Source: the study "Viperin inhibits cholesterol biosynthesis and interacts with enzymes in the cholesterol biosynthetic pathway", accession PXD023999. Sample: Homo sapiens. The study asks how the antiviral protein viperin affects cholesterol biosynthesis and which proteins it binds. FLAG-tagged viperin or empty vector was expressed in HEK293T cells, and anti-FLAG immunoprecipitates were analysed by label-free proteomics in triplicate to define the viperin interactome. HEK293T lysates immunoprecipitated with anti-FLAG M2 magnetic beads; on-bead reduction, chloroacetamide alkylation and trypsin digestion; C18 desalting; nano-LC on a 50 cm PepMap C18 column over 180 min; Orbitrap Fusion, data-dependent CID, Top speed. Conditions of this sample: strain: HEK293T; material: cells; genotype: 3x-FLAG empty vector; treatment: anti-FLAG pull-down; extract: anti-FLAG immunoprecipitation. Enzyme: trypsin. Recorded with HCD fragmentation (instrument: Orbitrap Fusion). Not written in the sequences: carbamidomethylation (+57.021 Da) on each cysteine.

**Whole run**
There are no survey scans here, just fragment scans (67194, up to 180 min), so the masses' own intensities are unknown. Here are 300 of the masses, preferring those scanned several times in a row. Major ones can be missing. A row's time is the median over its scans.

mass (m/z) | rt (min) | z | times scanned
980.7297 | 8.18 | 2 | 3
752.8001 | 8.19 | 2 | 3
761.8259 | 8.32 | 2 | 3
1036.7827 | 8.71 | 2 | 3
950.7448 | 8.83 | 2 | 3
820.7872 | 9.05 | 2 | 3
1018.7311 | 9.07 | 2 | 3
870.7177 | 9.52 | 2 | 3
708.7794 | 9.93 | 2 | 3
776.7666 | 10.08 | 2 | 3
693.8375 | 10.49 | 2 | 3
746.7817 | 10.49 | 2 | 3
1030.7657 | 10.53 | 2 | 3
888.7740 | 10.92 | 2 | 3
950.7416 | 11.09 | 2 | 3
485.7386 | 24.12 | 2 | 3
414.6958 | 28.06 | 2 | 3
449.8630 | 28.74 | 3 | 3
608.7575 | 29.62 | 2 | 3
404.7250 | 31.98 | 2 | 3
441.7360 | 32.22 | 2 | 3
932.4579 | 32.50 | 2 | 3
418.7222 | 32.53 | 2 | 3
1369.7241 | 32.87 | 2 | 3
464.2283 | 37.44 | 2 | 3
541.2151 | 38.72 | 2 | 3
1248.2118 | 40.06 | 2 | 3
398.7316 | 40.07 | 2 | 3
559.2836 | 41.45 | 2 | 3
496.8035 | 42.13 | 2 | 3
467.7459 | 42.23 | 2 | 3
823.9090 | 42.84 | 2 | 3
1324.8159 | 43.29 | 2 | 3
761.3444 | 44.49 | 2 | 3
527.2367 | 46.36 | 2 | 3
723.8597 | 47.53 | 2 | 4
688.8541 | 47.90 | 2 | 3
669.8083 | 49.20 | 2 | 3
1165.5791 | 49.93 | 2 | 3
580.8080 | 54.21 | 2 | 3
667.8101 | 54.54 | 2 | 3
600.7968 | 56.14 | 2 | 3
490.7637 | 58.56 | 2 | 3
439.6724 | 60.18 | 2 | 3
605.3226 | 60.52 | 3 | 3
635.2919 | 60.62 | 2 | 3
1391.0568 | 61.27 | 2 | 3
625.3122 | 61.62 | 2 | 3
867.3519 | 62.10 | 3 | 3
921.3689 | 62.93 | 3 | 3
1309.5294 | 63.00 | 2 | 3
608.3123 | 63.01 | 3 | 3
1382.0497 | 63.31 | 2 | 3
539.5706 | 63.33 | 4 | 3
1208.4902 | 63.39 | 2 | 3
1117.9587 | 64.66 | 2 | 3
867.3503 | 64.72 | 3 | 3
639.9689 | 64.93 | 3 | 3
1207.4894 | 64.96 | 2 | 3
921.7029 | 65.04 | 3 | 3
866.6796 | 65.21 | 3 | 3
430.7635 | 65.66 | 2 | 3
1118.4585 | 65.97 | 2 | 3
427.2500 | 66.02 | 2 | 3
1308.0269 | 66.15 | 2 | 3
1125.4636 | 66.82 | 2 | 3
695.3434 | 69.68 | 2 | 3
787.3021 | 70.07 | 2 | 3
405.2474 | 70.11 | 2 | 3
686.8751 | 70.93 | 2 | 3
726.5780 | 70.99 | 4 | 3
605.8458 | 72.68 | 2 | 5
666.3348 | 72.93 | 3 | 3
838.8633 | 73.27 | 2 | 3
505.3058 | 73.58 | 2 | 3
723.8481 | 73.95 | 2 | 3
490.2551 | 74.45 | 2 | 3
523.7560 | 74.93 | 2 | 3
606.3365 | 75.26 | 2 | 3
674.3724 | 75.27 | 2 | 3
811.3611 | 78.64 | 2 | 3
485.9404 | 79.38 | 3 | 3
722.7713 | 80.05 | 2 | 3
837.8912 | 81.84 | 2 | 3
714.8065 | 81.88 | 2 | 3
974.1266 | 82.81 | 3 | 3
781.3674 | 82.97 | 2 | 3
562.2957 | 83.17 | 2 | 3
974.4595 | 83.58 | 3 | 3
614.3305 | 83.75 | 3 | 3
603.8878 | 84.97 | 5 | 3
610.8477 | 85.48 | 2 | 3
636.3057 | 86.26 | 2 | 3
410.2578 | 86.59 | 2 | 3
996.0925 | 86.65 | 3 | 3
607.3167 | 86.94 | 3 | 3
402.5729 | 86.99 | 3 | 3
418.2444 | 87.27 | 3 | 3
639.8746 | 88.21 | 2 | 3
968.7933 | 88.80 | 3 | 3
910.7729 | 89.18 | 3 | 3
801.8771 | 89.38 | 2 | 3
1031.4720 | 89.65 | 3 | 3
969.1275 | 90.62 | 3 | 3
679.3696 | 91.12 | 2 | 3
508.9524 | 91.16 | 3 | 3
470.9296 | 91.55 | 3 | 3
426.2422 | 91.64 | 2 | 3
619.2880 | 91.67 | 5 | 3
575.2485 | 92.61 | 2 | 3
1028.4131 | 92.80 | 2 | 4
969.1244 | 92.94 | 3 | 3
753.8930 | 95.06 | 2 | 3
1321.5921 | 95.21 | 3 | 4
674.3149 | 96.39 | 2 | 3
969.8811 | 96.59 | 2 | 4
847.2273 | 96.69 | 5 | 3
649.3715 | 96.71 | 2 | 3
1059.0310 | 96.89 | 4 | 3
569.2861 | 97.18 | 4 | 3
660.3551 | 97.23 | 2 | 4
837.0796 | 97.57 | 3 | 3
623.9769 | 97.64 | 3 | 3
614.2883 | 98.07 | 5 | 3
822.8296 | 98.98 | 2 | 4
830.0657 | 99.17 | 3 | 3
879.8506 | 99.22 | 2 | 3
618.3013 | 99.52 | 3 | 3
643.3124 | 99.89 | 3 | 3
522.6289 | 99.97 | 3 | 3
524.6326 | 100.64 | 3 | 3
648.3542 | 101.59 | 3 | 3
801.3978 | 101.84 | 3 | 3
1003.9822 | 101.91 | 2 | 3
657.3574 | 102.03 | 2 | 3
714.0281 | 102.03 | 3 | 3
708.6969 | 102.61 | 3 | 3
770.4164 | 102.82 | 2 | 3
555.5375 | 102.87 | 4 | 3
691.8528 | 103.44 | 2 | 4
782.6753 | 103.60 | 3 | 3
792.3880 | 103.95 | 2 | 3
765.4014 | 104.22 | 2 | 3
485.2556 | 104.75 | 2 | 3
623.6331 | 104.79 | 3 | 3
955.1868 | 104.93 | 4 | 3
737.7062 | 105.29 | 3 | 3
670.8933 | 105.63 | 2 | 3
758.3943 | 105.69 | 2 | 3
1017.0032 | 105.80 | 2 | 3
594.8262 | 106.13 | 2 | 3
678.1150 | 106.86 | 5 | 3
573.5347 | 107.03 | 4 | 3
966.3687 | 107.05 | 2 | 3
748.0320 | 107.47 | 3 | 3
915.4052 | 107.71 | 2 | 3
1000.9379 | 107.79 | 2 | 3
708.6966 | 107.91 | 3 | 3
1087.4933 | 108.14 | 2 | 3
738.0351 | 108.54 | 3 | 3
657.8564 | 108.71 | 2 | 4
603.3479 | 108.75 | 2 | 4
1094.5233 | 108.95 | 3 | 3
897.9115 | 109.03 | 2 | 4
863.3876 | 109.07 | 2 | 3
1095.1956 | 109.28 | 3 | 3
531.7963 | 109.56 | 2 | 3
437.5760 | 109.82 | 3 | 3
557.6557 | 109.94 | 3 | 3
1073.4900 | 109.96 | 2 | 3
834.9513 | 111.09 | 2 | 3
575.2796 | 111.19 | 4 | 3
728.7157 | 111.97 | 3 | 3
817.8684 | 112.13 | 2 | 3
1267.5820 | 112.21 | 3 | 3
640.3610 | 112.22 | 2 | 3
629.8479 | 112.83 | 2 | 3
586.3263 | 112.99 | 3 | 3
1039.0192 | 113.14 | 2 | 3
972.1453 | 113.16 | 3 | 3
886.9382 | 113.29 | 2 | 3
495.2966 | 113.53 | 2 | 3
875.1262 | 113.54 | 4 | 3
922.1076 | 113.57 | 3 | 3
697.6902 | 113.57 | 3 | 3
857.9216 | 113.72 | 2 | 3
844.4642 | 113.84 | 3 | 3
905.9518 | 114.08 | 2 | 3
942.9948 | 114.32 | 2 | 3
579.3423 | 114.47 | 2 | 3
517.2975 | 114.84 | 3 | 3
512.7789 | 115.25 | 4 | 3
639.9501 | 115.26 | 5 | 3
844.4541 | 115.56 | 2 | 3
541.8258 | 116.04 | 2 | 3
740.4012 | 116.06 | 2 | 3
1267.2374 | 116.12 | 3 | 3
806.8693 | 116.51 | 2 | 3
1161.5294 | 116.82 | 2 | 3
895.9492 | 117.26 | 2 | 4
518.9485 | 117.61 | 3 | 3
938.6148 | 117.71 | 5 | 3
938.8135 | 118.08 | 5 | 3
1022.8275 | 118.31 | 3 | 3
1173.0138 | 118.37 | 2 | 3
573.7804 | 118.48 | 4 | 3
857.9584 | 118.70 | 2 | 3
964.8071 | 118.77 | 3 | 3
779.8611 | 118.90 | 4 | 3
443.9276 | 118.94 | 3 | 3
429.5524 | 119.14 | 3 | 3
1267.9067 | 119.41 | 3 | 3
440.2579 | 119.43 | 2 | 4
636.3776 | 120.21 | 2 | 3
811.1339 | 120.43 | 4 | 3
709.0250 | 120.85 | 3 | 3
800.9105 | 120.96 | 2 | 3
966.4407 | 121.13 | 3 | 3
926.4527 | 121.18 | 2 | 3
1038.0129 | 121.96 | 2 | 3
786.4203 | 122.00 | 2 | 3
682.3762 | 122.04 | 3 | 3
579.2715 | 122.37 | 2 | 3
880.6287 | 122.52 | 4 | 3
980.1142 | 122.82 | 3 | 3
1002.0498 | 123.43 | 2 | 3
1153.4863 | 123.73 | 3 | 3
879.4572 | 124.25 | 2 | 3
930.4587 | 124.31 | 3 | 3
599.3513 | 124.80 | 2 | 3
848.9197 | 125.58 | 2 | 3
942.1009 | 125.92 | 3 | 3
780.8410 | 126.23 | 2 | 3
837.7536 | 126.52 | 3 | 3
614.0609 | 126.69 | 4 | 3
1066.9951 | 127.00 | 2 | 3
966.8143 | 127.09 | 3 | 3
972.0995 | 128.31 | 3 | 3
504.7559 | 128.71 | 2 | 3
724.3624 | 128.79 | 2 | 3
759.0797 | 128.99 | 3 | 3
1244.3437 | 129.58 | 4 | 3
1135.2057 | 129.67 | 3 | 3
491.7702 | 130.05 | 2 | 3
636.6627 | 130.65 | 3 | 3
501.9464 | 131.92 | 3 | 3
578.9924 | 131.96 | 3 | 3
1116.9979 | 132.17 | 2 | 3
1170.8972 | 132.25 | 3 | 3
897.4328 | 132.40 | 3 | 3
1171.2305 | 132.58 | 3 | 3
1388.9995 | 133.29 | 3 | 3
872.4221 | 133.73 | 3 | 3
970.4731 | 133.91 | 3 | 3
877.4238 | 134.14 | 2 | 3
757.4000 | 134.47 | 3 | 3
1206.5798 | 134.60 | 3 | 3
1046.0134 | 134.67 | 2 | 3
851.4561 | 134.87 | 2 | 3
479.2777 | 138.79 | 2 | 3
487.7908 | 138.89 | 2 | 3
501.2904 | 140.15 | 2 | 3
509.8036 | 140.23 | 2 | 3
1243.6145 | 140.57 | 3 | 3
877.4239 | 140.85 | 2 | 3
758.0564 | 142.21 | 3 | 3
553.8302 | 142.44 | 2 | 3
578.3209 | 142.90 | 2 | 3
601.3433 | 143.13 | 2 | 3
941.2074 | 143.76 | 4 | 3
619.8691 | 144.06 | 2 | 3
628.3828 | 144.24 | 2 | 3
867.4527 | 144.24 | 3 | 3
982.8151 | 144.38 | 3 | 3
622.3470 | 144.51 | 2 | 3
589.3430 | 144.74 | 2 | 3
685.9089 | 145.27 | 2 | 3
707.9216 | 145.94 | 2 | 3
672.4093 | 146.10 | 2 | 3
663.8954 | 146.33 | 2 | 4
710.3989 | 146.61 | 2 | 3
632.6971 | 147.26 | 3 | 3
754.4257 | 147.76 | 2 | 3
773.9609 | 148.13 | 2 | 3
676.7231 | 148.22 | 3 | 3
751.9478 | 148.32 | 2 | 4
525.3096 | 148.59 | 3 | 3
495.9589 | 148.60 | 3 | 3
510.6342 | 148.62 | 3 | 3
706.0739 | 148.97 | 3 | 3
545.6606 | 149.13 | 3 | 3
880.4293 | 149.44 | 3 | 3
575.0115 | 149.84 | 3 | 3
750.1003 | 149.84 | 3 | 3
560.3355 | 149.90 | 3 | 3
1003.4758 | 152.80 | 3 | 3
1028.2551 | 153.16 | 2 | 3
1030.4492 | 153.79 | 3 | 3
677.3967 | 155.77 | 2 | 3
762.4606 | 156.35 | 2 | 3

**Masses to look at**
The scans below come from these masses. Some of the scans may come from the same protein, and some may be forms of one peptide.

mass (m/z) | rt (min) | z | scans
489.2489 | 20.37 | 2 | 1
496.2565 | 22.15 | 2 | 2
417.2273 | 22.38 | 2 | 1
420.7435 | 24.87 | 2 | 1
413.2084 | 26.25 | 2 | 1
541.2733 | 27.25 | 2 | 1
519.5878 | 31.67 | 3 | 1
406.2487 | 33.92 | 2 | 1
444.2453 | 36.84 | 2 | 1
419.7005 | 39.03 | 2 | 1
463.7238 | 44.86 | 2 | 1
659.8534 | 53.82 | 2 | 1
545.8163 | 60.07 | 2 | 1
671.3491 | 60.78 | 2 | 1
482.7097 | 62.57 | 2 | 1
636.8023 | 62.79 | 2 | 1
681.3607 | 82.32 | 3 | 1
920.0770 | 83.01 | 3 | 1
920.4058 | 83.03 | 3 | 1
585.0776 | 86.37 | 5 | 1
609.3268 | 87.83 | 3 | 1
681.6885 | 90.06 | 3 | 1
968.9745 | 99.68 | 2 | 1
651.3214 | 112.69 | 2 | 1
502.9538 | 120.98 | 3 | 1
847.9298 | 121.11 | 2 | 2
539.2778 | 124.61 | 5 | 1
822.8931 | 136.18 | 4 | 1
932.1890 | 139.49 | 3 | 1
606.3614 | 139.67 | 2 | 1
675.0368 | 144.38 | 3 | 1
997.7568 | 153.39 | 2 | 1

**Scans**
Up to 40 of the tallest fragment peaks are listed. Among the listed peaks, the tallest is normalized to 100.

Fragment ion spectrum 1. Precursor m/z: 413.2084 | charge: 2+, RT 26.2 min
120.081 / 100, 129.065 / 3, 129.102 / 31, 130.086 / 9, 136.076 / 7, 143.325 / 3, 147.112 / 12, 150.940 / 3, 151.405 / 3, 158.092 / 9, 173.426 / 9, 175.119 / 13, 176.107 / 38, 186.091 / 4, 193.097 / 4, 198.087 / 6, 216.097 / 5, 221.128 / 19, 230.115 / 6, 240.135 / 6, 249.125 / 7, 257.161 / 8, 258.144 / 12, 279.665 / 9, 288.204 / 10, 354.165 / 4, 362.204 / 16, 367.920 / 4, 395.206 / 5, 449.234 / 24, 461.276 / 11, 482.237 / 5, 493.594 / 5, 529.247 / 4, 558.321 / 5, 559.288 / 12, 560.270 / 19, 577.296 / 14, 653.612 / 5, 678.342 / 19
Ranking: {"FTQSSQK": "very high, 99%"}
Protein: Golgi-specific brefeldin A-resistance guanine nucleotide exchange factor 1 (GBF1, Q92538)
Peak labels: {"y1": 147.112, "y3": 362.204, "y4": 449.234, "y5": 577.296, "y6": 678.342, "b2": 249.125, "y1-H2O": 129.102, "y1-NH3": 130.086, "y2-H2O": 257.161, "y2-NH3": 258.144, "y5-H2O": 559.288, "y5-NH3": 560.270, "a2": 221.128, "int QS-H2O": 198.087, "int QS": 216.097, "int TQ": 230.115, "imm(F)": 120.081}

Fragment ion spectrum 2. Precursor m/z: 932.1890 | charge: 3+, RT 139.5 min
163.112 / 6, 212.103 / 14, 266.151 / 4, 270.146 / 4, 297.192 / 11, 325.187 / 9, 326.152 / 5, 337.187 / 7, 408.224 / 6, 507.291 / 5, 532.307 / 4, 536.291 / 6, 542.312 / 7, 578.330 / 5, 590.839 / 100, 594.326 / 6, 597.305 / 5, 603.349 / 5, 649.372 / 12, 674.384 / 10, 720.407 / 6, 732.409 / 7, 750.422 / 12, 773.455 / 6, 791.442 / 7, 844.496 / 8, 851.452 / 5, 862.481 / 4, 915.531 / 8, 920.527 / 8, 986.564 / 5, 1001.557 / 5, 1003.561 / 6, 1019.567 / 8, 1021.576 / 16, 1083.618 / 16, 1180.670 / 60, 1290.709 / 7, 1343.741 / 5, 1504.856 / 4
Ranking: {"AVTPPMPLLTPATPGGLPPAAAVAAAAATAK": "high, 90%"}
Protein: Poly(U)-binding-splicing factor PUF60 (PUF60, Q9UHX1)
Peak labels: {"y6": 532.307, "y7": 603.349, "y8": 674.384, "y9": 773.455, "y10": 844.496, "y11": 915.531, "y12": 986.564, "y13": 1083.618, "y13^2": 542.312, "y14": 1180.670, "y14^2": 590.839, "y18": 1504.856, "b6": 597.305, "b9": 920.527, "b10": 1021.576, "b13": 1290.709, "b10-H2O": 1003.561, "int PGG": 212.103, "int PPA": 266.151, "int TPA": 270.146, "int PGGL": 325.187, "int PPM": 326.152, "int PPAA": 337.187, "int PPAAA": 408.224, "int PPAAAV": 507.291, "int PPMPL": 536.291, "int PPMPLL": 649.372}

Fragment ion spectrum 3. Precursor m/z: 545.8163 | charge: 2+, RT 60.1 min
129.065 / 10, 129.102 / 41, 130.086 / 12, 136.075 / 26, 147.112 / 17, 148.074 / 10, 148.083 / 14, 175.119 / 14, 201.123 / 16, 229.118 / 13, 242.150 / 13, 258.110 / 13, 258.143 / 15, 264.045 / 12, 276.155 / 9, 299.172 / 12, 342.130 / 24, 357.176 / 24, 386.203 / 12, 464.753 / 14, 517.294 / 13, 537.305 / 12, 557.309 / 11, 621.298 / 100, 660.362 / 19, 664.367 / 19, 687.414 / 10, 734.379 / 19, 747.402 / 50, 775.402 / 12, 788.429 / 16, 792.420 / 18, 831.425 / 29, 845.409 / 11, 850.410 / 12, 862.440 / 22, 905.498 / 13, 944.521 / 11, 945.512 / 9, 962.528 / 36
Ranking: {"KGIQFLQEK": "very high, 99%"}
Protein: Golgi-specific brefeldin A-resistance guanine nucleotide exchange factor 1 (GBF1, Q92538)
Peak labels: {"y1": 147.112, "y2": 276.155, "y4": 517.294, "y5": 664.367, "y6": 792.420, "y7": 905.498, "y8": 962.528, "b6": 687.414, "b8": 944.521, "y1-H2O": 129.102, "y1-NH3": 130.086, "y2-H2O": 258.143, "y3-H2O": 386.203, "y6-NH3": 775.402, "y8-NH3": 945.512, "b5-NH3": 557.309, "parent-NH3^2": 537.305, "int GIQ": 299.172}

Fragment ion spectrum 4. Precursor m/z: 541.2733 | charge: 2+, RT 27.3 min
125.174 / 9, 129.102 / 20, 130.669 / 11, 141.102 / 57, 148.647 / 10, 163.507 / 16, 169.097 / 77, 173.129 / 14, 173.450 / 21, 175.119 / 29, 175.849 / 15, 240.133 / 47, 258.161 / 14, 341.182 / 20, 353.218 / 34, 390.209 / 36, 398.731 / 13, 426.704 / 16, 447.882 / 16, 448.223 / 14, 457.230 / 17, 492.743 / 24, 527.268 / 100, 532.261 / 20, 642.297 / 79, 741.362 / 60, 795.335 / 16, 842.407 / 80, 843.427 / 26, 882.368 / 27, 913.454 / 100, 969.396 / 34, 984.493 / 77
Ranking: {"PAATVDHSQR": "very high, 99%"}
Protein: CCR4-NOT transcription complex subunit 7 (CNOT7, Q9UIV1)
Peak labels: {"y1": 175.119, "y3": 390.209, "y4": 527.268, "y5": 642.297, "y6": 741.362, "y7": 842.407, "y8": 913.454, "y8^2": 457.230, "y9": 984.493, "y9^2": 492.743, "b2": 169.097, "b3": 240.133, "b4": 341.182, "y8-H2O^2": 448.223, "a2": 141.102, "parent-H2O^2": 532.261}

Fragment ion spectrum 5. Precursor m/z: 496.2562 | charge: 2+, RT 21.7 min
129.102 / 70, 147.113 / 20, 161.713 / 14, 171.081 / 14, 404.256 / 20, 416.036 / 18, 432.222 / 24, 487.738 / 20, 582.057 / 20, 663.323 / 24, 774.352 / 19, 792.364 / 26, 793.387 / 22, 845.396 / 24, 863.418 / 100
Ranking: {"KAESGDKEK": "very high, 99%"}
Protein: SAFB-like transcription modulator (SLTM, Q9NWH9)
Peak labels: {"y1": 147.113, "y3": 404.256, "y6": 663.323, "y7": 792.364, "y8": 863.418, "b8": 845.396, "y1-H2O": 129.102, "y7-H2O": 774.352, "parent-NH3^2": 487.738}

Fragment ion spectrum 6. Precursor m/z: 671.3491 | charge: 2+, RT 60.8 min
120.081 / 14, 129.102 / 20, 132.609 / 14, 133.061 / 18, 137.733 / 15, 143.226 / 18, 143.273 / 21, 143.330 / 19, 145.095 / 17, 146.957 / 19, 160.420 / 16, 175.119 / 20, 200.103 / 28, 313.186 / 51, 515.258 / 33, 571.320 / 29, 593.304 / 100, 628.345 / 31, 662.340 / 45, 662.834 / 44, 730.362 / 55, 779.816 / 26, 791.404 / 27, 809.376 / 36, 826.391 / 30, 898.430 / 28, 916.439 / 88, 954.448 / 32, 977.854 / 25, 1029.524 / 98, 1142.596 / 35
Ranking: {"QAILGEHPSSFR": "very high, 99%"}
Protein: Heterogeneous nuclear ribonucleoprotein L-like (HNRNPLL, Q8WVV9)
Peak labels: {"y1": 175.119, "y5": 593.304, "y6": 730.362, "y9^2": 515.258, "y10": 1142.596, "b2": 200.103, "b3": 313.186, "parent-H2O^2": 662.340, "parent-NH3^2": 662.834, "imm(F)": 120.081}

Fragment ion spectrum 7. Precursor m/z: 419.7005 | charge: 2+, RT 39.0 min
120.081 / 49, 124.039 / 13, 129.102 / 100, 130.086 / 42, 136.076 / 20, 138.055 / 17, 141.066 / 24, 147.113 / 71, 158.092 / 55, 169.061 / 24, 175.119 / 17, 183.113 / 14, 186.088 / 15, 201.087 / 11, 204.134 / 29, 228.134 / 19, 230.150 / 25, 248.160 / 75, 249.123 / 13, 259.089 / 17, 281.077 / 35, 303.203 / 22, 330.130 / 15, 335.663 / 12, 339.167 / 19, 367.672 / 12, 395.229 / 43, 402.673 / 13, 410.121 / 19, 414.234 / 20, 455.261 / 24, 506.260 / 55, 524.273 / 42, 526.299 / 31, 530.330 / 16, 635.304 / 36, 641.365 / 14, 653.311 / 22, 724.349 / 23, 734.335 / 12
Ranking: {"NAEEFTK": "very high, 99%"}
Protein: Ubiquitin-conjugating enzyme E2 L3 (UBE2L3, P68036) (or a close relative)
Peak labels: {"y1": 147.113, "y2": 248.160, "y3": 395.229, "y4": 524.273, "y5": 653.311, "y6": 724.349, "b2": 186.088, "y1-H2O": 129.102, "y1-NH3": 130.086, "y2-H2O": 230.150, "y4-H2O": 506.260, "y5-H2O": 635.304, "b2-NH3": 169.061, "a2": 158.092, "int AE": 201.087, "int FT": 249.123, "int AEE": 330.130, "imm(F)": 120.081}

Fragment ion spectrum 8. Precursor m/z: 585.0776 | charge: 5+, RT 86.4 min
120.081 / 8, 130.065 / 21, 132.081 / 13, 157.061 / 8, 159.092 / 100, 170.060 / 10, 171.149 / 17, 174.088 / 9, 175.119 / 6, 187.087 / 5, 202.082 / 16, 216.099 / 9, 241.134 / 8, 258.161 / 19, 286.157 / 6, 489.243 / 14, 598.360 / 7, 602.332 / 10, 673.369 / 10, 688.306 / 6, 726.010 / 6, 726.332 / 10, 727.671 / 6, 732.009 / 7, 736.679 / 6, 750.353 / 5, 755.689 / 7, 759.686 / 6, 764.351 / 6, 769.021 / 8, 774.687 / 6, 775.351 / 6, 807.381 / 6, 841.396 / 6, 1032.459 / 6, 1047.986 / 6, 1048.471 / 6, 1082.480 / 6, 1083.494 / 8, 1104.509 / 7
Ranking: no reliable match

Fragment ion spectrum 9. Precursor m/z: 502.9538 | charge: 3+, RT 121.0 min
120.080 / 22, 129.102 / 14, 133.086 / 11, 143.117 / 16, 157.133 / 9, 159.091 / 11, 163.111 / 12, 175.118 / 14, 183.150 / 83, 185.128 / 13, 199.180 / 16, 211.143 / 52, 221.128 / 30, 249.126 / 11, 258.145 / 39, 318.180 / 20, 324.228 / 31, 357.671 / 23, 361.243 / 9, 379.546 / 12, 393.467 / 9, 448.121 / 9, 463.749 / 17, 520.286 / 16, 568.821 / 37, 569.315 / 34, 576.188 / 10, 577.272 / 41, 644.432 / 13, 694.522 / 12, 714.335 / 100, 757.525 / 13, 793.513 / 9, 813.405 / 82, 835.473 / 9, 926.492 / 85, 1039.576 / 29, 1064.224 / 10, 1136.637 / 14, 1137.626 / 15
Ranking: {"SGILPILVHCLER": "very high, 99%"}
Protein: Importin subunit alpha-3 (KPNA4, O00629)
Peak labels: {"y1": 175.118, "y4": 577.272, "y5": 714.335, "y5^2": 357.671, "y6": 813.405, "y7": 926.492, "y7^2": 463.749, "y8": 1039.576, "y8^2": 520.286, "y9": 1136.637, "y9^2": 568.821, "b3": 258.145, "b8": 793.513, "int LP-CO": 183.150, "int LP": 211.143, "int ILP": 324.228}

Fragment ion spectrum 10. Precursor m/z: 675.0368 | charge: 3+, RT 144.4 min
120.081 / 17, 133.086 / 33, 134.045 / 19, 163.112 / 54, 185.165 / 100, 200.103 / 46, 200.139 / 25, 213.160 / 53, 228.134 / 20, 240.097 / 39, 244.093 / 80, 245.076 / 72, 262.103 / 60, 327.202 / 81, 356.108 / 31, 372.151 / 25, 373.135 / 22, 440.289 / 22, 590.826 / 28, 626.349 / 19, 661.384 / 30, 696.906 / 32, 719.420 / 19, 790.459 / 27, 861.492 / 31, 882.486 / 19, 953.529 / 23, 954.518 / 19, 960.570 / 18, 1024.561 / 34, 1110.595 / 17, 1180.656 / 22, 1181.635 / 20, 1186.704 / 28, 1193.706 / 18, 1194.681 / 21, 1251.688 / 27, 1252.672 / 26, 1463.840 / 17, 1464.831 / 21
Ranking: {"LVNLYGLLHGLQAAVAQQD": "very high, 99%"}
Protein: Rho guanine nucleotide exchange factor 2 (ARHGEF2, Q92974)
Peak labels: {"y1": 134.045, "y2": 262.103, "b2": 213.160, "b3": 327.202, "b4": 440.289, "b11": 1193.706, "b12^2": 661.384, "b13^2": 696.906, "b14": 1463.840, "y2-H2O": 244.093, "y2-NH3": 245.076, "y3-H2O": 372.151, "y3-NH3": 373.135, "a2": 185.165, "int QA": 200.103, "int NL-CO": 200.139, "int NL": 228.134, "b14 iso1": 1464.831}

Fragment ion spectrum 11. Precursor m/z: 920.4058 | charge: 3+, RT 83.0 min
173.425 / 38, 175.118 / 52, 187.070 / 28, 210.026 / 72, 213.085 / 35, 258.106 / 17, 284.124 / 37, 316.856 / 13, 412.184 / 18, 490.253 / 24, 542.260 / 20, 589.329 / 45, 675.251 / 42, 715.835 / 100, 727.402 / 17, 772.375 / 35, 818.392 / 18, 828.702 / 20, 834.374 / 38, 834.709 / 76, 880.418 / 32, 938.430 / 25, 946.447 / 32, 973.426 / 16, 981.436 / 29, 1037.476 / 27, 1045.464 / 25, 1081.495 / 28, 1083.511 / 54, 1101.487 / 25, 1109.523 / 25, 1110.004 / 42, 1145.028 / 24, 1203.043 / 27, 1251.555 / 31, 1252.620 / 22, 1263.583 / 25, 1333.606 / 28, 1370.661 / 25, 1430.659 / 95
Ranking: {"ADAPDAGAQ[+0.9840]SDSELPSYHQNDVSLDR": "moderate, 80%", "another sequence or form": "very low, 20%"}
Protein: Golgi-specific brefeldin A-resistance guanine nucleotide exchange factor 1 (GBF1, Q92538), if the peptide is right
Peak labels: {"y1": 175.118, "y4": 490.253, "y5": 589.329, "y7": 818.392, "y8": 946.447, "y9": 1083.511, "y9^2": 542.260, "y11": 1333.606, "y12": 1430.659, "y12^2": 715.835, "y13^2": 772.375, "y15^2": 880.418, "y17^2": 981.436, "y19^2": 1081.495, "y20^2": 1110.004, "y22^2": 1203.043, "y23^2": 1251.555, "b2": 187.070, "b3": 258.106, "y20-NH3^2": 1101.487, "int PD": 213.085, "int DAP": 284.124, "int PDAGA": 412.184}

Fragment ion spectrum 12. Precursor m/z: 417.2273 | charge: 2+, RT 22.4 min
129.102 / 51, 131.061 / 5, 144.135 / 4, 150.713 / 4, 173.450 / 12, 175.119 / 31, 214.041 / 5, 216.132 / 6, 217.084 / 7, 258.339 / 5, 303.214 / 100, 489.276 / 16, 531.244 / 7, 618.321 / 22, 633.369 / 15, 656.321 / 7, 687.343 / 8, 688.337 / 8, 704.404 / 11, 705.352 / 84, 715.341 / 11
Ranking: {"KSEADKR": "very high, 99%"}
Protein: Acetyl-CoA acetyltransferase, cytosolic (ACAT2, Q9BWD1)
Peak labels: {"y1": 175.119, "y2": 303.214, "y4": 489.276, "y5": 618.321, "y6": 705.352, "b2": 216.132, "b5": 531.244, "y6-H2O": 687.343, "y6-NH3": 688.337}

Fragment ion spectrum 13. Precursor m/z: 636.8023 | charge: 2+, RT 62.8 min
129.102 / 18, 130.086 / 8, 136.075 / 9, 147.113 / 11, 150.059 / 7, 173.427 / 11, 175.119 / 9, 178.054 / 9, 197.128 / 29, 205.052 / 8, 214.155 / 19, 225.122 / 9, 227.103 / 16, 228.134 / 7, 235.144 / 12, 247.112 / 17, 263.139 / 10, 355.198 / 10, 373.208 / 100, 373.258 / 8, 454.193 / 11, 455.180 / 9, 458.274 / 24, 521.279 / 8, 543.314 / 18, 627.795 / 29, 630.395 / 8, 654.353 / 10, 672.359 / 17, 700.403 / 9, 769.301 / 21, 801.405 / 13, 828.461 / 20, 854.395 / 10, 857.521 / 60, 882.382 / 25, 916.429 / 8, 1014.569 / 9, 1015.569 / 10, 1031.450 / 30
Ranking: {"QLDDEEGLPEK": "very high, 99%"}
Protein: Non-POU domain-containing octamer-binding protein (NONO, Q15233)
Peak labels: {"y1": 147.113, "y3": 373.208, "y5": 543.314, "y6": 672.359, "y7": 801.405, "y8": 916.429, "y9": 1031.450, "y1-H2O": 129.102, "y1-NH3": 130.086, "y3-H2O": 355.198, "y6-H2O": 654.353, "b2-NH3": 225.122, "b4-H2O": 454.193, "b4-NH3": 455.180, "b7-H2O": 769.301, "b8-H2O": 882.382, "a2": 214.155, "parent-H2O^2": 627.795, "int PE": 227.103}

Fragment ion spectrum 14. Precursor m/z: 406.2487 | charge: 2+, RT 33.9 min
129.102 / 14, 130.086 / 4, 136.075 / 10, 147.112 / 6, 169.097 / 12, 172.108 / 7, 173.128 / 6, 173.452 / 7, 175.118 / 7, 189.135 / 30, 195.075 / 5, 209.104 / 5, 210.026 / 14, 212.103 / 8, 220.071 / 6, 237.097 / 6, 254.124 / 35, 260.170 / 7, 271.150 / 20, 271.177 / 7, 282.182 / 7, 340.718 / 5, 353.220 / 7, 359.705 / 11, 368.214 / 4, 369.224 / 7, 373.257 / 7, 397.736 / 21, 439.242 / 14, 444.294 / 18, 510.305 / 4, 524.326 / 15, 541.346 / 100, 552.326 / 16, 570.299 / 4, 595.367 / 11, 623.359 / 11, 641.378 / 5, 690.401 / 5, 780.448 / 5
Ranking: {"NRPAIAR[+14.0157]": "high, 90%"}
Protein: THO complex subunit 4 (ALYREF, Q86V81)
Peak labels: {"y1": 189.135, "y2": 260.170, "y3": 373.257, "y4": 444.294, "y5": 541.346, "y5^2": 271.177, "b2": 271.150, "b4": 439.242, "b5": 552.326, "b6": 623.359, "y1-NH3": 172.108, "y5-NH3": 524.326, "y6-NH3^2": 340.718, "b2-NH3": 254.124, "a6": 595.367, "parent-NH3^2": 397.736, "int PA": 169.097, "int PAI": 282.182, "int PAIA": 353.220}

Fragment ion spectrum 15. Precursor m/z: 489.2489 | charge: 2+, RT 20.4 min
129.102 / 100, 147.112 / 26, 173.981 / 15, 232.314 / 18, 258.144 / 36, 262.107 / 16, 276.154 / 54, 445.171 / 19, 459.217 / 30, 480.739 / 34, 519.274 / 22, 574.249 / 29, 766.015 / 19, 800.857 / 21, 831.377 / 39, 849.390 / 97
Ranking: {"KTNDKDEK": "very high, 99%"}
Protein: Serrate RNA effector molecule homolog (SRRT, Q9BXP5)
Peak labels: {"y1": 147.112, "y2": 276.154, "y4": 519.274, "y7": 849.390, "b4": 459.217, "b7": 831.377, "y1-H2O": 129.102, "y2-H2O": 258.144}

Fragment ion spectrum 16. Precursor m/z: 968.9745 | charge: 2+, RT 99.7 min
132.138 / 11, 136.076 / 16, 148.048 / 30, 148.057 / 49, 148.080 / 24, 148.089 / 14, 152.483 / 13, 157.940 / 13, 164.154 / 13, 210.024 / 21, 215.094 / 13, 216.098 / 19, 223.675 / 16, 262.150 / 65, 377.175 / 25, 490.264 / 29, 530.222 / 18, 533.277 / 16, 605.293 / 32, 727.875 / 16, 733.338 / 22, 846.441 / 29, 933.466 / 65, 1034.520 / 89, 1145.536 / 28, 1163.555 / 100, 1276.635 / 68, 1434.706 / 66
Ranking: {"LSSSQGTIETSLQDIDSR": "very high, 99%"}
Protein: Serine/threonine-protein kinase TBK1 (TBK1, Q9UHD2)
Peak labels: {"y2": 262.150, "y3": 377.175, "y4": 490.264, "y5": 605.293, "y6": 733.338, "y7": 846.441, "y8": 933.466, "y9": 1034.520, "y10": 1163.555, "y11": 1276.635, "y13": 1434.706, "y10-H2O": 1145.536, "int SQ": 216.098}

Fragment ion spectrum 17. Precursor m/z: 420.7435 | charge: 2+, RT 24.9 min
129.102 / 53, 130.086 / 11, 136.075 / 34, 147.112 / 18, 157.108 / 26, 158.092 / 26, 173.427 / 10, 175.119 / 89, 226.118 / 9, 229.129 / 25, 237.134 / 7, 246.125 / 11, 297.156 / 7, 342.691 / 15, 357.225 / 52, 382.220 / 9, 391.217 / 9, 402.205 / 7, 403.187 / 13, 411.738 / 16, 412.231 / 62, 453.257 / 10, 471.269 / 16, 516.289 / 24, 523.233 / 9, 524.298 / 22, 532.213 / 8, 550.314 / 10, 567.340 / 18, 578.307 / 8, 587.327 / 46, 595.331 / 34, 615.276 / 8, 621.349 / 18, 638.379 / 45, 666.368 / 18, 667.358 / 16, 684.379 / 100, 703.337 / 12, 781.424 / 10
Ranking: {"RPAGAAAAR": "very high, 99%"}
Protein: THAP domain-containing protein 11 (THAP11, Q96EK4)
Peak labels: {"y1": 175.119, "y6": 516.289, "y7": 587.327, "y8": 684.379, "y8^2": 342.691, "b4": 382.220, "b5": 453.257, "b6": 524.298, "b7": 595.331, "b8": 666.368, "y1-H2O": 157.108, "y1-NH3": 158.092, "y2-NH3": 229.129, "y8-NH3": 667.358, "b2-NH3": 237.134, "b7-NH3": 578.307, "a7": 567.340, "parent-H2O^2": 411.738, "parent-NH3^2": 412.231, "int PAG": 226.118, "int PAGA": 297.156}

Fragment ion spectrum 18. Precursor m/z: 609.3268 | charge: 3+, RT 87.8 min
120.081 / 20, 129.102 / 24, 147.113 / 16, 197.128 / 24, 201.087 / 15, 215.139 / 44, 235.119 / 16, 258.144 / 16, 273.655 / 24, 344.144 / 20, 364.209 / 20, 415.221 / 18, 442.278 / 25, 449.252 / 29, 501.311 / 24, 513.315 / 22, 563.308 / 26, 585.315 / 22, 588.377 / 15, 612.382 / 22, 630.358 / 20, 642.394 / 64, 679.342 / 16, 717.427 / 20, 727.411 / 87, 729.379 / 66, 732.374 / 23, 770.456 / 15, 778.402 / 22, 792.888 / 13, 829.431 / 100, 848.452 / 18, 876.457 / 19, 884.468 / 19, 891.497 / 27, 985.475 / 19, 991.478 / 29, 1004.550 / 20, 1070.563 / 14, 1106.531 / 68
Ranking: {"HTLPPPPSGLPFNAQPR": "moderate, 70%", "another sequence or form": "very low, 30%"}
Protein: U2 snRNP-associated SURP motif-containing protein (U2SURP, O15042), if the peptide is right
Peak labels: {"y5": 585.315, "y6": 732.374, "y7": 829.431, "y7^2": 415.221, "b4": 449.252, "b5^2": 273.655, "b9": 884.468, "y14-NH3^2": 729.379, "int SGL": 258.144, "imm(F)": 120.081}

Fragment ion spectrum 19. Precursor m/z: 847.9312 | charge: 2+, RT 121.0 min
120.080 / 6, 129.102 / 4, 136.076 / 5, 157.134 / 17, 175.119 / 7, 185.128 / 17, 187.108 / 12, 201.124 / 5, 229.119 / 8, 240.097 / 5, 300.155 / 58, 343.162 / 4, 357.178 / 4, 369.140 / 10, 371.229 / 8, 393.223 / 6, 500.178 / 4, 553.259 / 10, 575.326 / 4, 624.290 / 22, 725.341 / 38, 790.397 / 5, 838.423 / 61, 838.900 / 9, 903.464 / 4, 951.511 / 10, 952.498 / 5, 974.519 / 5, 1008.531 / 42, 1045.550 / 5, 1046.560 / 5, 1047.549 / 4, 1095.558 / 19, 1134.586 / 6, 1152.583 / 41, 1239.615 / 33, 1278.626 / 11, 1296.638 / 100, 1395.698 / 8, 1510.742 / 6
Ranking: {"ALDVGSGSGILTACFAR": "very high, 99%"}
Protein: Protein-L-isoaspartate(D-aspartate) O-methyltransferase (PCMT1, P22061)
Peak labels: {"y1": 175.119, "y3": 393.223, "y4": 553.259, "y5": 624.290, "y6": 725.341, "y7": 838.423, "y8": 951.511, "y9": 1008.531, "y10": 1095.558, "y11": 1152.583, "y12": 1239.615, "y13": 1296.638, "y14": 1395.698, "y15": 1510.742, "b2": 185.128, "b3": 300.155, "y11-H2O": 1134.586, "y13-H2O": 1278.626, "b11-H2O": 952.498, "a2": 157.134, "int LD-CO": 201.124, "int LD": 229.119, "int SGIL": 371.229, "imm(F)": 120.080}

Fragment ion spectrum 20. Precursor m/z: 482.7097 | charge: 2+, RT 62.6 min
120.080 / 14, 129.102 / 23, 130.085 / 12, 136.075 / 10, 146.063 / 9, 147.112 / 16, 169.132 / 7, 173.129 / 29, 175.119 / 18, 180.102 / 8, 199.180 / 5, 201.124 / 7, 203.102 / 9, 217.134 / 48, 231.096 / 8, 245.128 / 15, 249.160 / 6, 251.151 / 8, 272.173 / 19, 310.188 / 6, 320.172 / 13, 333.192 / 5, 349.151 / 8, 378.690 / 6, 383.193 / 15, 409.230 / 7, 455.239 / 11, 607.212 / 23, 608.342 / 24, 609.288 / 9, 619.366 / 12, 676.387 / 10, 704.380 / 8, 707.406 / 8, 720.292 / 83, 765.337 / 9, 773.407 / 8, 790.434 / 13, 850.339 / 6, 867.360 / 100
Ranking: unassigned

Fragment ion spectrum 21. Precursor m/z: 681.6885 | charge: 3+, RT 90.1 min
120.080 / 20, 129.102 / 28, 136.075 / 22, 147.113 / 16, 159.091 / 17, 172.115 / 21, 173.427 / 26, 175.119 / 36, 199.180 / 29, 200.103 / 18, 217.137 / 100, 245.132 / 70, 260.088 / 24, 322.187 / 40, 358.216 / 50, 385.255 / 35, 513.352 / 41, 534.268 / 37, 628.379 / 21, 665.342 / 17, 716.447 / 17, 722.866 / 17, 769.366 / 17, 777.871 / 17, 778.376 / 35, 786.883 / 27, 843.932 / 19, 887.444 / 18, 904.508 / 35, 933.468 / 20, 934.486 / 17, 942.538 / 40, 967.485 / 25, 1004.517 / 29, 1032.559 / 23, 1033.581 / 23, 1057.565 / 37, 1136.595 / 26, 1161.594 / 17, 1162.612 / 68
Ranking: {"MILIQDGSQN[+0.9840]TNVDKPLR": "very high, 98%"}
Protein: Far upstream element-binding protein 2 (KHSRP, Q92945)
Peak labels: {"y1": 175.119, "y3": 385.255, "y4": 513.352, "y5": 628.379, "y8": 942.538, "y9": 1057.565, "y12^2": 665.342, "y14^2": 786.883, "b2": 245.132, "b3": 358.216, "y14-H2O^2": 777.871, "y14-NH3^2": 778.376, "a2": 217.137, "int DGS": 260.088}

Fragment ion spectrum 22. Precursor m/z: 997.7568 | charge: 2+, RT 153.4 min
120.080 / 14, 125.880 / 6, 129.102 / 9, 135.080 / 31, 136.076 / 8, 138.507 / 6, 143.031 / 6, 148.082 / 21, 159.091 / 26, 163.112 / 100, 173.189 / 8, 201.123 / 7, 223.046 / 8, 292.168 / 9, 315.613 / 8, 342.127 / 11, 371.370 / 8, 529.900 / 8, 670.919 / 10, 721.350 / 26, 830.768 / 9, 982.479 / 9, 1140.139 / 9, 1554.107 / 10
Ranking: no confident match

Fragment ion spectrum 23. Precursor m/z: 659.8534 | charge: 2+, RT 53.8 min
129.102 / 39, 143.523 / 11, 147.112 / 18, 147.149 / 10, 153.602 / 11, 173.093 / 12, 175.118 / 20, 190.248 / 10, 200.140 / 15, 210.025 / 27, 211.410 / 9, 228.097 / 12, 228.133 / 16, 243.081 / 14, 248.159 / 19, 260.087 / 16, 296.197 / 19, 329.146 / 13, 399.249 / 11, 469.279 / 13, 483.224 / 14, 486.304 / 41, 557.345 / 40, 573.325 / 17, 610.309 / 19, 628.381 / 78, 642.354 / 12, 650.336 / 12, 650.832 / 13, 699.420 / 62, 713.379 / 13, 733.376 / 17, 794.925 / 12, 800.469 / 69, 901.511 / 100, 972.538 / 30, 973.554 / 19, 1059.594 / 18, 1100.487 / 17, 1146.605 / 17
Ranking: {"ATSSATTAAAPTLR": "very high, 99%"}
Protein: Uncharacterized protein C19orf47 (C19orf47, Q8N9M1)
Peak labels: {"y1": 175.118, "y4": 486.304, "y5": 557.345, "y6": 628.381, "y7": 699.420, "y8": 800.469, "y9": 901.511, "y10": 972.538, "y11": 1059.594, "y12": 1146.605, "b2": 173.093, "y4-NH3": 469.279, "b4-H2O": 329.146}

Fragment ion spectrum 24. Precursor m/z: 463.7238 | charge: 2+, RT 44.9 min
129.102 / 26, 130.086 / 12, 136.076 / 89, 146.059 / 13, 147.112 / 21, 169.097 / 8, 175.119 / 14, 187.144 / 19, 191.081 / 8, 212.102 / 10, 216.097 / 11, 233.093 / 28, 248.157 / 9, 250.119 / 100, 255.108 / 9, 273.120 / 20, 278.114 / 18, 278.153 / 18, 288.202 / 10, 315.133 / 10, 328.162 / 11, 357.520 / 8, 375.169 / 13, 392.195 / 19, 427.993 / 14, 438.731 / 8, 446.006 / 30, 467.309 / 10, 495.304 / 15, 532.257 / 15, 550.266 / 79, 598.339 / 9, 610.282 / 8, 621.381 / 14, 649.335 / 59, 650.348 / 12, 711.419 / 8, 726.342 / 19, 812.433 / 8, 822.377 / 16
Ranking: {"NYVGTNMK": "very high, 99%"}
Protein: Golgi-specific brefeldin A-resistance guanine nucleotide exchange factor 1 (GBF1, Q92538)
Peak labels: {"y1": 147.112, "y2": 278.153, "y3": 392.195, "y5": 550.266, "y6": 649.335, "b2": 278.114, "y1-H2O": 129.102, "y1-NH3": 130.086, "y3-NH3": 375.169, "y5-H2O": 532.257, "a2": 250.119, "int TN": 216.097, "int GTN-H2O": 255.108, "int GTN": 273.120, "imm(Y)": 136.076}

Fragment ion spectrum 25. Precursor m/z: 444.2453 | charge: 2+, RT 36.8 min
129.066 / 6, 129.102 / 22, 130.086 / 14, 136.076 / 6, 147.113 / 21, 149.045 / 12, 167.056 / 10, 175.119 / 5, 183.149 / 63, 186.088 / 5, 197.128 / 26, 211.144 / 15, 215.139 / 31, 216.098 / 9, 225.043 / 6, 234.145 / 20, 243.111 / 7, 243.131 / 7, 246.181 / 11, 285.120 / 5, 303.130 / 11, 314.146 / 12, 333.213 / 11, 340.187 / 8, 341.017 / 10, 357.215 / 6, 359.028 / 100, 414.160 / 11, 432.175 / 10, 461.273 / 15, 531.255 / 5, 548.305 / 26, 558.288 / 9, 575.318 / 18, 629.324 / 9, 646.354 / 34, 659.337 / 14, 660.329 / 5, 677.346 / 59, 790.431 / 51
Ranking: {"PLESSQVK": "very high, 99%"}
Protein: Protein TFG (TFG, Q92734)
Peak labels: {"y1": 147.113, "y2": 246.181, "y4": 461.273, "y5": 548.305, "y6": 677.346, "y7": 790.431, "b2": 211.144, "b3": 340.187, "y1-H2O": 129.102, "y1-NH3": 130.086, "y3-NH3": 357.215, "y6-H2O": 659.337, "a2": 183.149, "int SQ": 216.098, "int SSQ-H2O": 285.120, "int SSQ": 303.130, "int ESSQ": 432.175}

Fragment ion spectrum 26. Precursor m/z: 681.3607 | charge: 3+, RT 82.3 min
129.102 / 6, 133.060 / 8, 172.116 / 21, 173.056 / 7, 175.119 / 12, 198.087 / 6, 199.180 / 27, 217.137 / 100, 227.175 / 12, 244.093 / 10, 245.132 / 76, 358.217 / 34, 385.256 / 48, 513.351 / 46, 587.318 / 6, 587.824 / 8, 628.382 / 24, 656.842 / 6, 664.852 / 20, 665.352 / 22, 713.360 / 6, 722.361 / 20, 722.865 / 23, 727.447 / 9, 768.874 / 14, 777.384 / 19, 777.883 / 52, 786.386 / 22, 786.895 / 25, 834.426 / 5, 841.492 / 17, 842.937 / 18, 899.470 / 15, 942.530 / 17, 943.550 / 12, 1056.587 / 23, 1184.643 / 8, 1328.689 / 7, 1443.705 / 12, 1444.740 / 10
Compared with scan 21, this peptide measures about 0.98 Da lighter. Shared peaks include that scan's b2, b3, y1, y3, y4, y5 and y8. Moved by the same mass, divided by the ion's charge: that scan's y9 to 1056.587, y12^2 to 664.852, y14^2 to 786.386.
Ranking: {"MILIQDGSQNTNVDKPLR": "very high, 99%"}
Protein: Far upstream element-binding protein 2 (KHSRP, Q92945)
Peak labels: {"y1": 175.119, "y3": 385.256, "y4": 513.351, "y5": 628.382, "y6": 727.447, "y7": 841.492, "y8": 942.530, "y9": 1056.587, "y10": 1184.643, "y12": 1328.689, "y12^2": 664.852, "y13": 1443.705, "y13^2": 722.361, "y14^2": 786.386, "y15^2": 842.937, "y16^2": 899.470, "b2": 245.132, "b3": 358.217, "y13-H2O^2": 713.360, "y14-H2O^2": 777.384, "y14-NH3^2": 777.883, "y15-NH3^2": 834.426, "a2": 217.137, "int DG": 173.056, "int IL-CO": 199.180, "int IL": 227.175, "int QD": 244.093, "y12^2 iso1": 665.352, "y13^2 iso1": 722.865, "y14^2 iso1": 786.895}

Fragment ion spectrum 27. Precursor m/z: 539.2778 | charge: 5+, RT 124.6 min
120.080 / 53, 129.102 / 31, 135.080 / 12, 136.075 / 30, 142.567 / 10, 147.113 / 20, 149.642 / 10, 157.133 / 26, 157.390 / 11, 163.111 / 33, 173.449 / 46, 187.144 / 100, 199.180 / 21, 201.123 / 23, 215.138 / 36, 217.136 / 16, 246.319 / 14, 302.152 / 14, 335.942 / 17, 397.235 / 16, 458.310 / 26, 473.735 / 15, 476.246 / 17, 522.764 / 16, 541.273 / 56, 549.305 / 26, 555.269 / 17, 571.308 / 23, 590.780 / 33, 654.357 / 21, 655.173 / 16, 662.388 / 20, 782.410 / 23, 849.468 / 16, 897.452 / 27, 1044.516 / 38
Ranking: {"TISAPHMHAYALELLFDQLHEGAK": "high, 90%"}
Protein: Protein-L-isoaspartate(D-aspartate) O-methyltransferase (PCMT1, P22061)
Peak labels: {"y1": 147.113, "y5": 541.273, "y6": 654.357, "y7": 782.410, "y8": 897.452, "y9": 1044.516, "y9^2": 522.764, "b2": 215.138, "b9^2": 473.735, "b10^2": 555.269, "b11^2": 590.780, "y1-H2O": 129.102, "y2-NH3": 201.123, "a2": 187.144, "imm(F)": 120.080, "imm(Y)": 136.075}

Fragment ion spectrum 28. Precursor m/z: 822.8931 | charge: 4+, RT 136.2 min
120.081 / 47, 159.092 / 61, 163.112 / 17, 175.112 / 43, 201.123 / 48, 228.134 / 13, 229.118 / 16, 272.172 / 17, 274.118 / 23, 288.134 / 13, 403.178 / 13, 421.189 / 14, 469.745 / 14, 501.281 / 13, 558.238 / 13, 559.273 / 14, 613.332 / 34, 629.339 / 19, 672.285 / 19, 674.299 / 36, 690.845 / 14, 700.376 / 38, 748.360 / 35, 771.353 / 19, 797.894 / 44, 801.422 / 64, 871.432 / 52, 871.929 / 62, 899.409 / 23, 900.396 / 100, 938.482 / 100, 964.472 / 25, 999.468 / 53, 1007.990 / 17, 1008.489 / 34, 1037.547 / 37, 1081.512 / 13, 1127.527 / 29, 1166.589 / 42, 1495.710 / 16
Ranking: {"DISKDDPEVQFSWFVDDVEVHTAQTQPR": "very high, 99%"}
Peak labels: {"y2": 272.172, "y4": 501.281, "y5": 629.339, "y6": 700.376, "y7": 801.422, "y8": 938.482, "y8^2": 469.745, "y9": 1037.547, "y10": 1166.589, "y12^2": 690.845, "y13": 1495.710, "y13^2": 748.360, "y14^2": 797.894, "y15^2": 871.432, "y16^2": 964.472, "y17^2": 1007.990, "y18^2": 1081.512, "b2": 229.118, "b5": 559.273, "b6": 674.299, "b7": 771.353, "b8": 900.396, "b9": 999.468, "b10": 1127.527, "a2": 201.123, "int VQ": 228.134, "int SW": 274.118, "int FSW-H2O": 403.178, "int FSW": 421.189, "imm(F)": 120.081, "imm(W)": 159.092, "y15^2 iso1": 871.929, "y17^2 iso1": 1008.489}

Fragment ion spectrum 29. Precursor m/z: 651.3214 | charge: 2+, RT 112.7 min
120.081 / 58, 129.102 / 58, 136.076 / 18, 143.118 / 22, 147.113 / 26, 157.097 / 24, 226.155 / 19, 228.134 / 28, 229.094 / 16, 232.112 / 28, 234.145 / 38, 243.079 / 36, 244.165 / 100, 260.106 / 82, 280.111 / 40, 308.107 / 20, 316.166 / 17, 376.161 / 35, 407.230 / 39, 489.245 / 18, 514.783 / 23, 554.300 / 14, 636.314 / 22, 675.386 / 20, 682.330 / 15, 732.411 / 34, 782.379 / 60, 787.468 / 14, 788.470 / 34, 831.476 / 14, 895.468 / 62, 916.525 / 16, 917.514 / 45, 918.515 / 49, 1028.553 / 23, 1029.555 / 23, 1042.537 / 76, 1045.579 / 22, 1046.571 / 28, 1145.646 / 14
Ranking: {"VCFLLFESMR": "high, 90%"}
Protein: Golgi-specific brefeldin A-resistance guanine nucleotide exchange factor 1 (GBF1, Q92538)
Peak labels: {"y6": 782.379, "y7": 895.468, "y8": 1042.537, "b2": 260.106, "y3-NH3": 376.161, "a2": 232.112, "imm(F)": 120.081}

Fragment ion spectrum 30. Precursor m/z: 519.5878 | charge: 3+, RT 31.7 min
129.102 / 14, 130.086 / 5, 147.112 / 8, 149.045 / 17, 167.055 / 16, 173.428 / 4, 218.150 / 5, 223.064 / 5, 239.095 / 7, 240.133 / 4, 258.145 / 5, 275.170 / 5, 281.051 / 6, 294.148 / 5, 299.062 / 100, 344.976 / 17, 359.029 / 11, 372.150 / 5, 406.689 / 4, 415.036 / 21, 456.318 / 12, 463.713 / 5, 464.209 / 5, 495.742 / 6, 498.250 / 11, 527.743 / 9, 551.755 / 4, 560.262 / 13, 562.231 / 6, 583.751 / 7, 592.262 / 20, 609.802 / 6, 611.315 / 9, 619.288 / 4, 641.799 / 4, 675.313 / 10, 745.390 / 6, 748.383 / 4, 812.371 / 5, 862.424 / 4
Ranking: {"RM[+15.9949]EELHNQEVQK": "very high, 99%"}
Protein: Non-POU domain-containing octamer-binding protein (NONO, Q15233)
Peak labels: {"y1": 147.112, "y2": 275.170, "y6": 745.390, "b4": 562.231, "b5": 675.313, "b6": 812.371, "b6^2": 406.689, "b7^2": 463.713, "b8^2": 527.743, "b9^2": 592.262, "b10^2": 641.799, "y1-H2O": 129.102, "y1-NH3": 130.086, "y2-NH3": 258.145, "b5-CH4SO": 611.315, "b9-NH3^2": 583.751, "int NQE": 372.150}

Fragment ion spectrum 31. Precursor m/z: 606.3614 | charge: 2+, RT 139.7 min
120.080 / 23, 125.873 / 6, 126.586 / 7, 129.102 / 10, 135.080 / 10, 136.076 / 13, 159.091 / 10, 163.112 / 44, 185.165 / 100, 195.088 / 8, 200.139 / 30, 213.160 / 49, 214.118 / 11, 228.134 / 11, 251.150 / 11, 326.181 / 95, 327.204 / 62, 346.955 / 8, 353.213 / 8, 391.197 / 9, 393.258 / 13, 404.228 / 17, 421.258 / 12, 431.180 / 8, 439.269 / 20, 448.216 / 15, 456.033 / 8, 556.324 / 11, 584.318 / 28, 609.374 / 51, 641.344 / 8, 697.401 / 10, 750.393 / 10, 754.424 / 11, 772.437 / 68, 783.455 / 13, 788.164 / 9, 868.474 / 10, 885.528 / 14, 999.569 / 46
Ranking: {"LVNLYGLLHGL": "very high, 99%"}
Protein: Rho guanine nucleotide exchange factor 2 (ARHGEF2, Q92974)
Peak labels: {"y3": 326.181, "y4": 439.269, "y6": 609.374, "y7": 772.437, "y8": 885.528, "y9": 999.569, "b2": 213.160, "b3": 327.204, "y4-H2O": 421.258, "a2": 185.165, "int HG": 195.088, "int NL-CO": 200.139, "int VN": 214.118, "int NL": 228.134, "int LH": 251.150, "int NLY": 391.197, "imm(Y)": 136.076}

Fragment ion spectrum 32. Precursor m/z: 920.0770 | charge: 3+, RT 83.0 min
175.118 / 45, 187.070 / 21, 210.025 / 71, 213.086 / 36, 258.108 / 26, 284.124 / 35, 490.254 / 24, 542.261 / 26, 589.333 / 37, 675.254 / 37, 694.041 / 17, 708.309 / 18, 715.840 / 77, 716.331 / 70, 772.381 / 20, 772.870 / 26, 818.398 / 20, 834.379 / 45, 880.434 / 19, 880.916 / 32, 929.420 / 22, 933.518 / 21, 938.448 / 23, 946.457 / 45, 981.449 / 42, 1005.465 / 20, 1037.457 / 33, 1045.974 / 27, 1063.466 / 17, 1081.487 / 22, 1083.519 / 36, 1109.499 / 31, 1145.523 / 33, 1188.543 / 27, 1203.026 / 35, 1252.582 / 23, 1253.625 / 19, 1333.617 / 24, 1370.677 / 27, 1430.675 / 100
Ranking: {"ADAPDAGAQSDSELPSYHQNDVSLDR": "very high, 99%"}
Protein: Golgi-specific brefeldin A-resistance guanine nucleotide exchange factor 1 (GBF1, Q92538)
Peak labels: {"y1": 175.118, "y4": 490.254, "y5": 589.333, "y7": 818.398, "y8": 946.457, "y9": 1083.519, "y9^2": 542.261, "y11": 1333.617, "y12": 1430.675, "y12^2": 715.840, "y13^2": 772.381, "y17^2": 981.449, "y20^2": 1109.499, "y23^3": 834.379, "b2": 187.070, "b3": 258.108, "y8-NH3": 929.420, "int PD": 213.086, "int DAP": 284.124}

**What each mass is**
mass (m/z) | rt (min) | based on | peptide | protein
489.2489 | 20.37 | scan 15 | KTNDKDEK | SRRT
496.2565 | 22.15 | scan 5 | KAESGDKEK | SLTM
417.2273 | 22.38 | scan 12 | KSEADKR | ACAT2
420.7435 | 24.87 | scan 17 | RPAGAAAAR | THAP11
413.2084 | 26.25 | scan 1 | FTQSSQK | GBF1
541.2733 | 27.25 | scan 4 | PAATVDHSQR | CNOT7
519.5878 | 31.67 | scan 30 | RM[+15.9949]EELHNQEVQK | NONO
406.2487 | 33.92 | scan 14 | NRPAIAR[+14.0157] | ALYREF
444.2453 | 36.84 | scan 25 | PLESSQVK | TFG
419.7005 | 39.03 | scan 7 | NAEEFTK | UBE2L3 (or a close relative)
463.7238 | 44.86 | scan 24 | NYVGTNMK | GBF1
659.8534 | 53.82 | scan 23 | ATSSATTAAAPTLR | C19orf47
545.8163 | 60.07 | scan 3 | KGIQFLQEK | GBF1
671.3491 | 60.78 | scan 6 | QAILGEHPSSFR | HNRNPLL
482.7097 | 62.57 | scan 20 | not assigned | -
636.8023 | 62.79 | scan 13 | QLDDEEGLPEK | NONO
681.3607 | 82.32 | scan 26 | MILIQDGSQNTNVDKPLR | KHSRP
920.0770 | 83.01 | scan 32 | ADAPDAGAQSDSELPSYHQNDVSLDR | GBF1
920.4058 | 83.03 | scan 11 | ADAPDAGAQ[+0.9840]SDSELPSYHQNDVSLDR (uncertain) | GBF1, if the peptide is right
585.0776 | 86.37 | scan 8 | not assigned | -
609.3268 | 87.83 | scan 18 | HTLPPPPSGLPFNAQPR (uncertain) | U2SURP, if the peptide is right
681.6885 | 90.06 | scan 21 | MILIQDGSQN[+0.9840]TNVDKPLR | KHSRP
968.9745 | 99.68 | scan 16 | LSSSQGTIETSLQDIDSR | TBK1
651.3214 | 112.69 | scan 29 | VCFLLFESMR | GBF1
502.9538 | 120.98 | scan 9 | SGILPILVHCLER | KPNA4
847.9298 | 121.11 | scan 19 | ALDVGSGSGILTACFAR | PCMT1
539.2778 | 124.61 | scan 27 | TISAPHMHAYALELLFDQLHEGAK | PCMT1
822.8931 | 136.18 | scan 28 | DISKDDPEVQFSWFVDDVEVHTAQTQPR | -
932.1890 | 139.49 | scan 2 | AVTPPMPLLTPATPGGLPPAAAVAAAAATAK | PUF60
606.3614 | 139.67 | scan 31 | LVNLYGLLHGL | ARHGEF2
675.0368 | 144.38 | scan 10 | LVNLYGLLHGLQAAVAQQD | ARHGEF2
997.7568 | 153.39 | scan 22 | not assigned | -

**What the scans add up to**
- Scans 1, 3, 24, 29 and 32: 5 peptides of Golgi-specific brefeldin A-resistance guanine nucleotide exchange factor 1 (GBF1, Q92538). These scans cover residues 205-212, 386-392, 480-489, 717-725 and 1290-1315 of its 1860 residues. Scan 11 may belong here too.
- Scans 10 and 31: 2 peptides of Rho guanine nucleotide exchange factor 2 (ARHGEF2, Q92974). These scans cover residues 742-760 of its 986 residues.
- Scans 13 and 30: 2 peptides of Non-POU domain-containing octamer-binding protein (NONO, Q15233). These scans cover residues 229-239 and 325-336 of its 471 residues.
- Scans 19 and 27: 2 peptides of Protein-L-isoaspartate(D-aspartate) O-methyltransferase (PCMT1, P22061). These scans cover residues 58-98 of its 227 residues.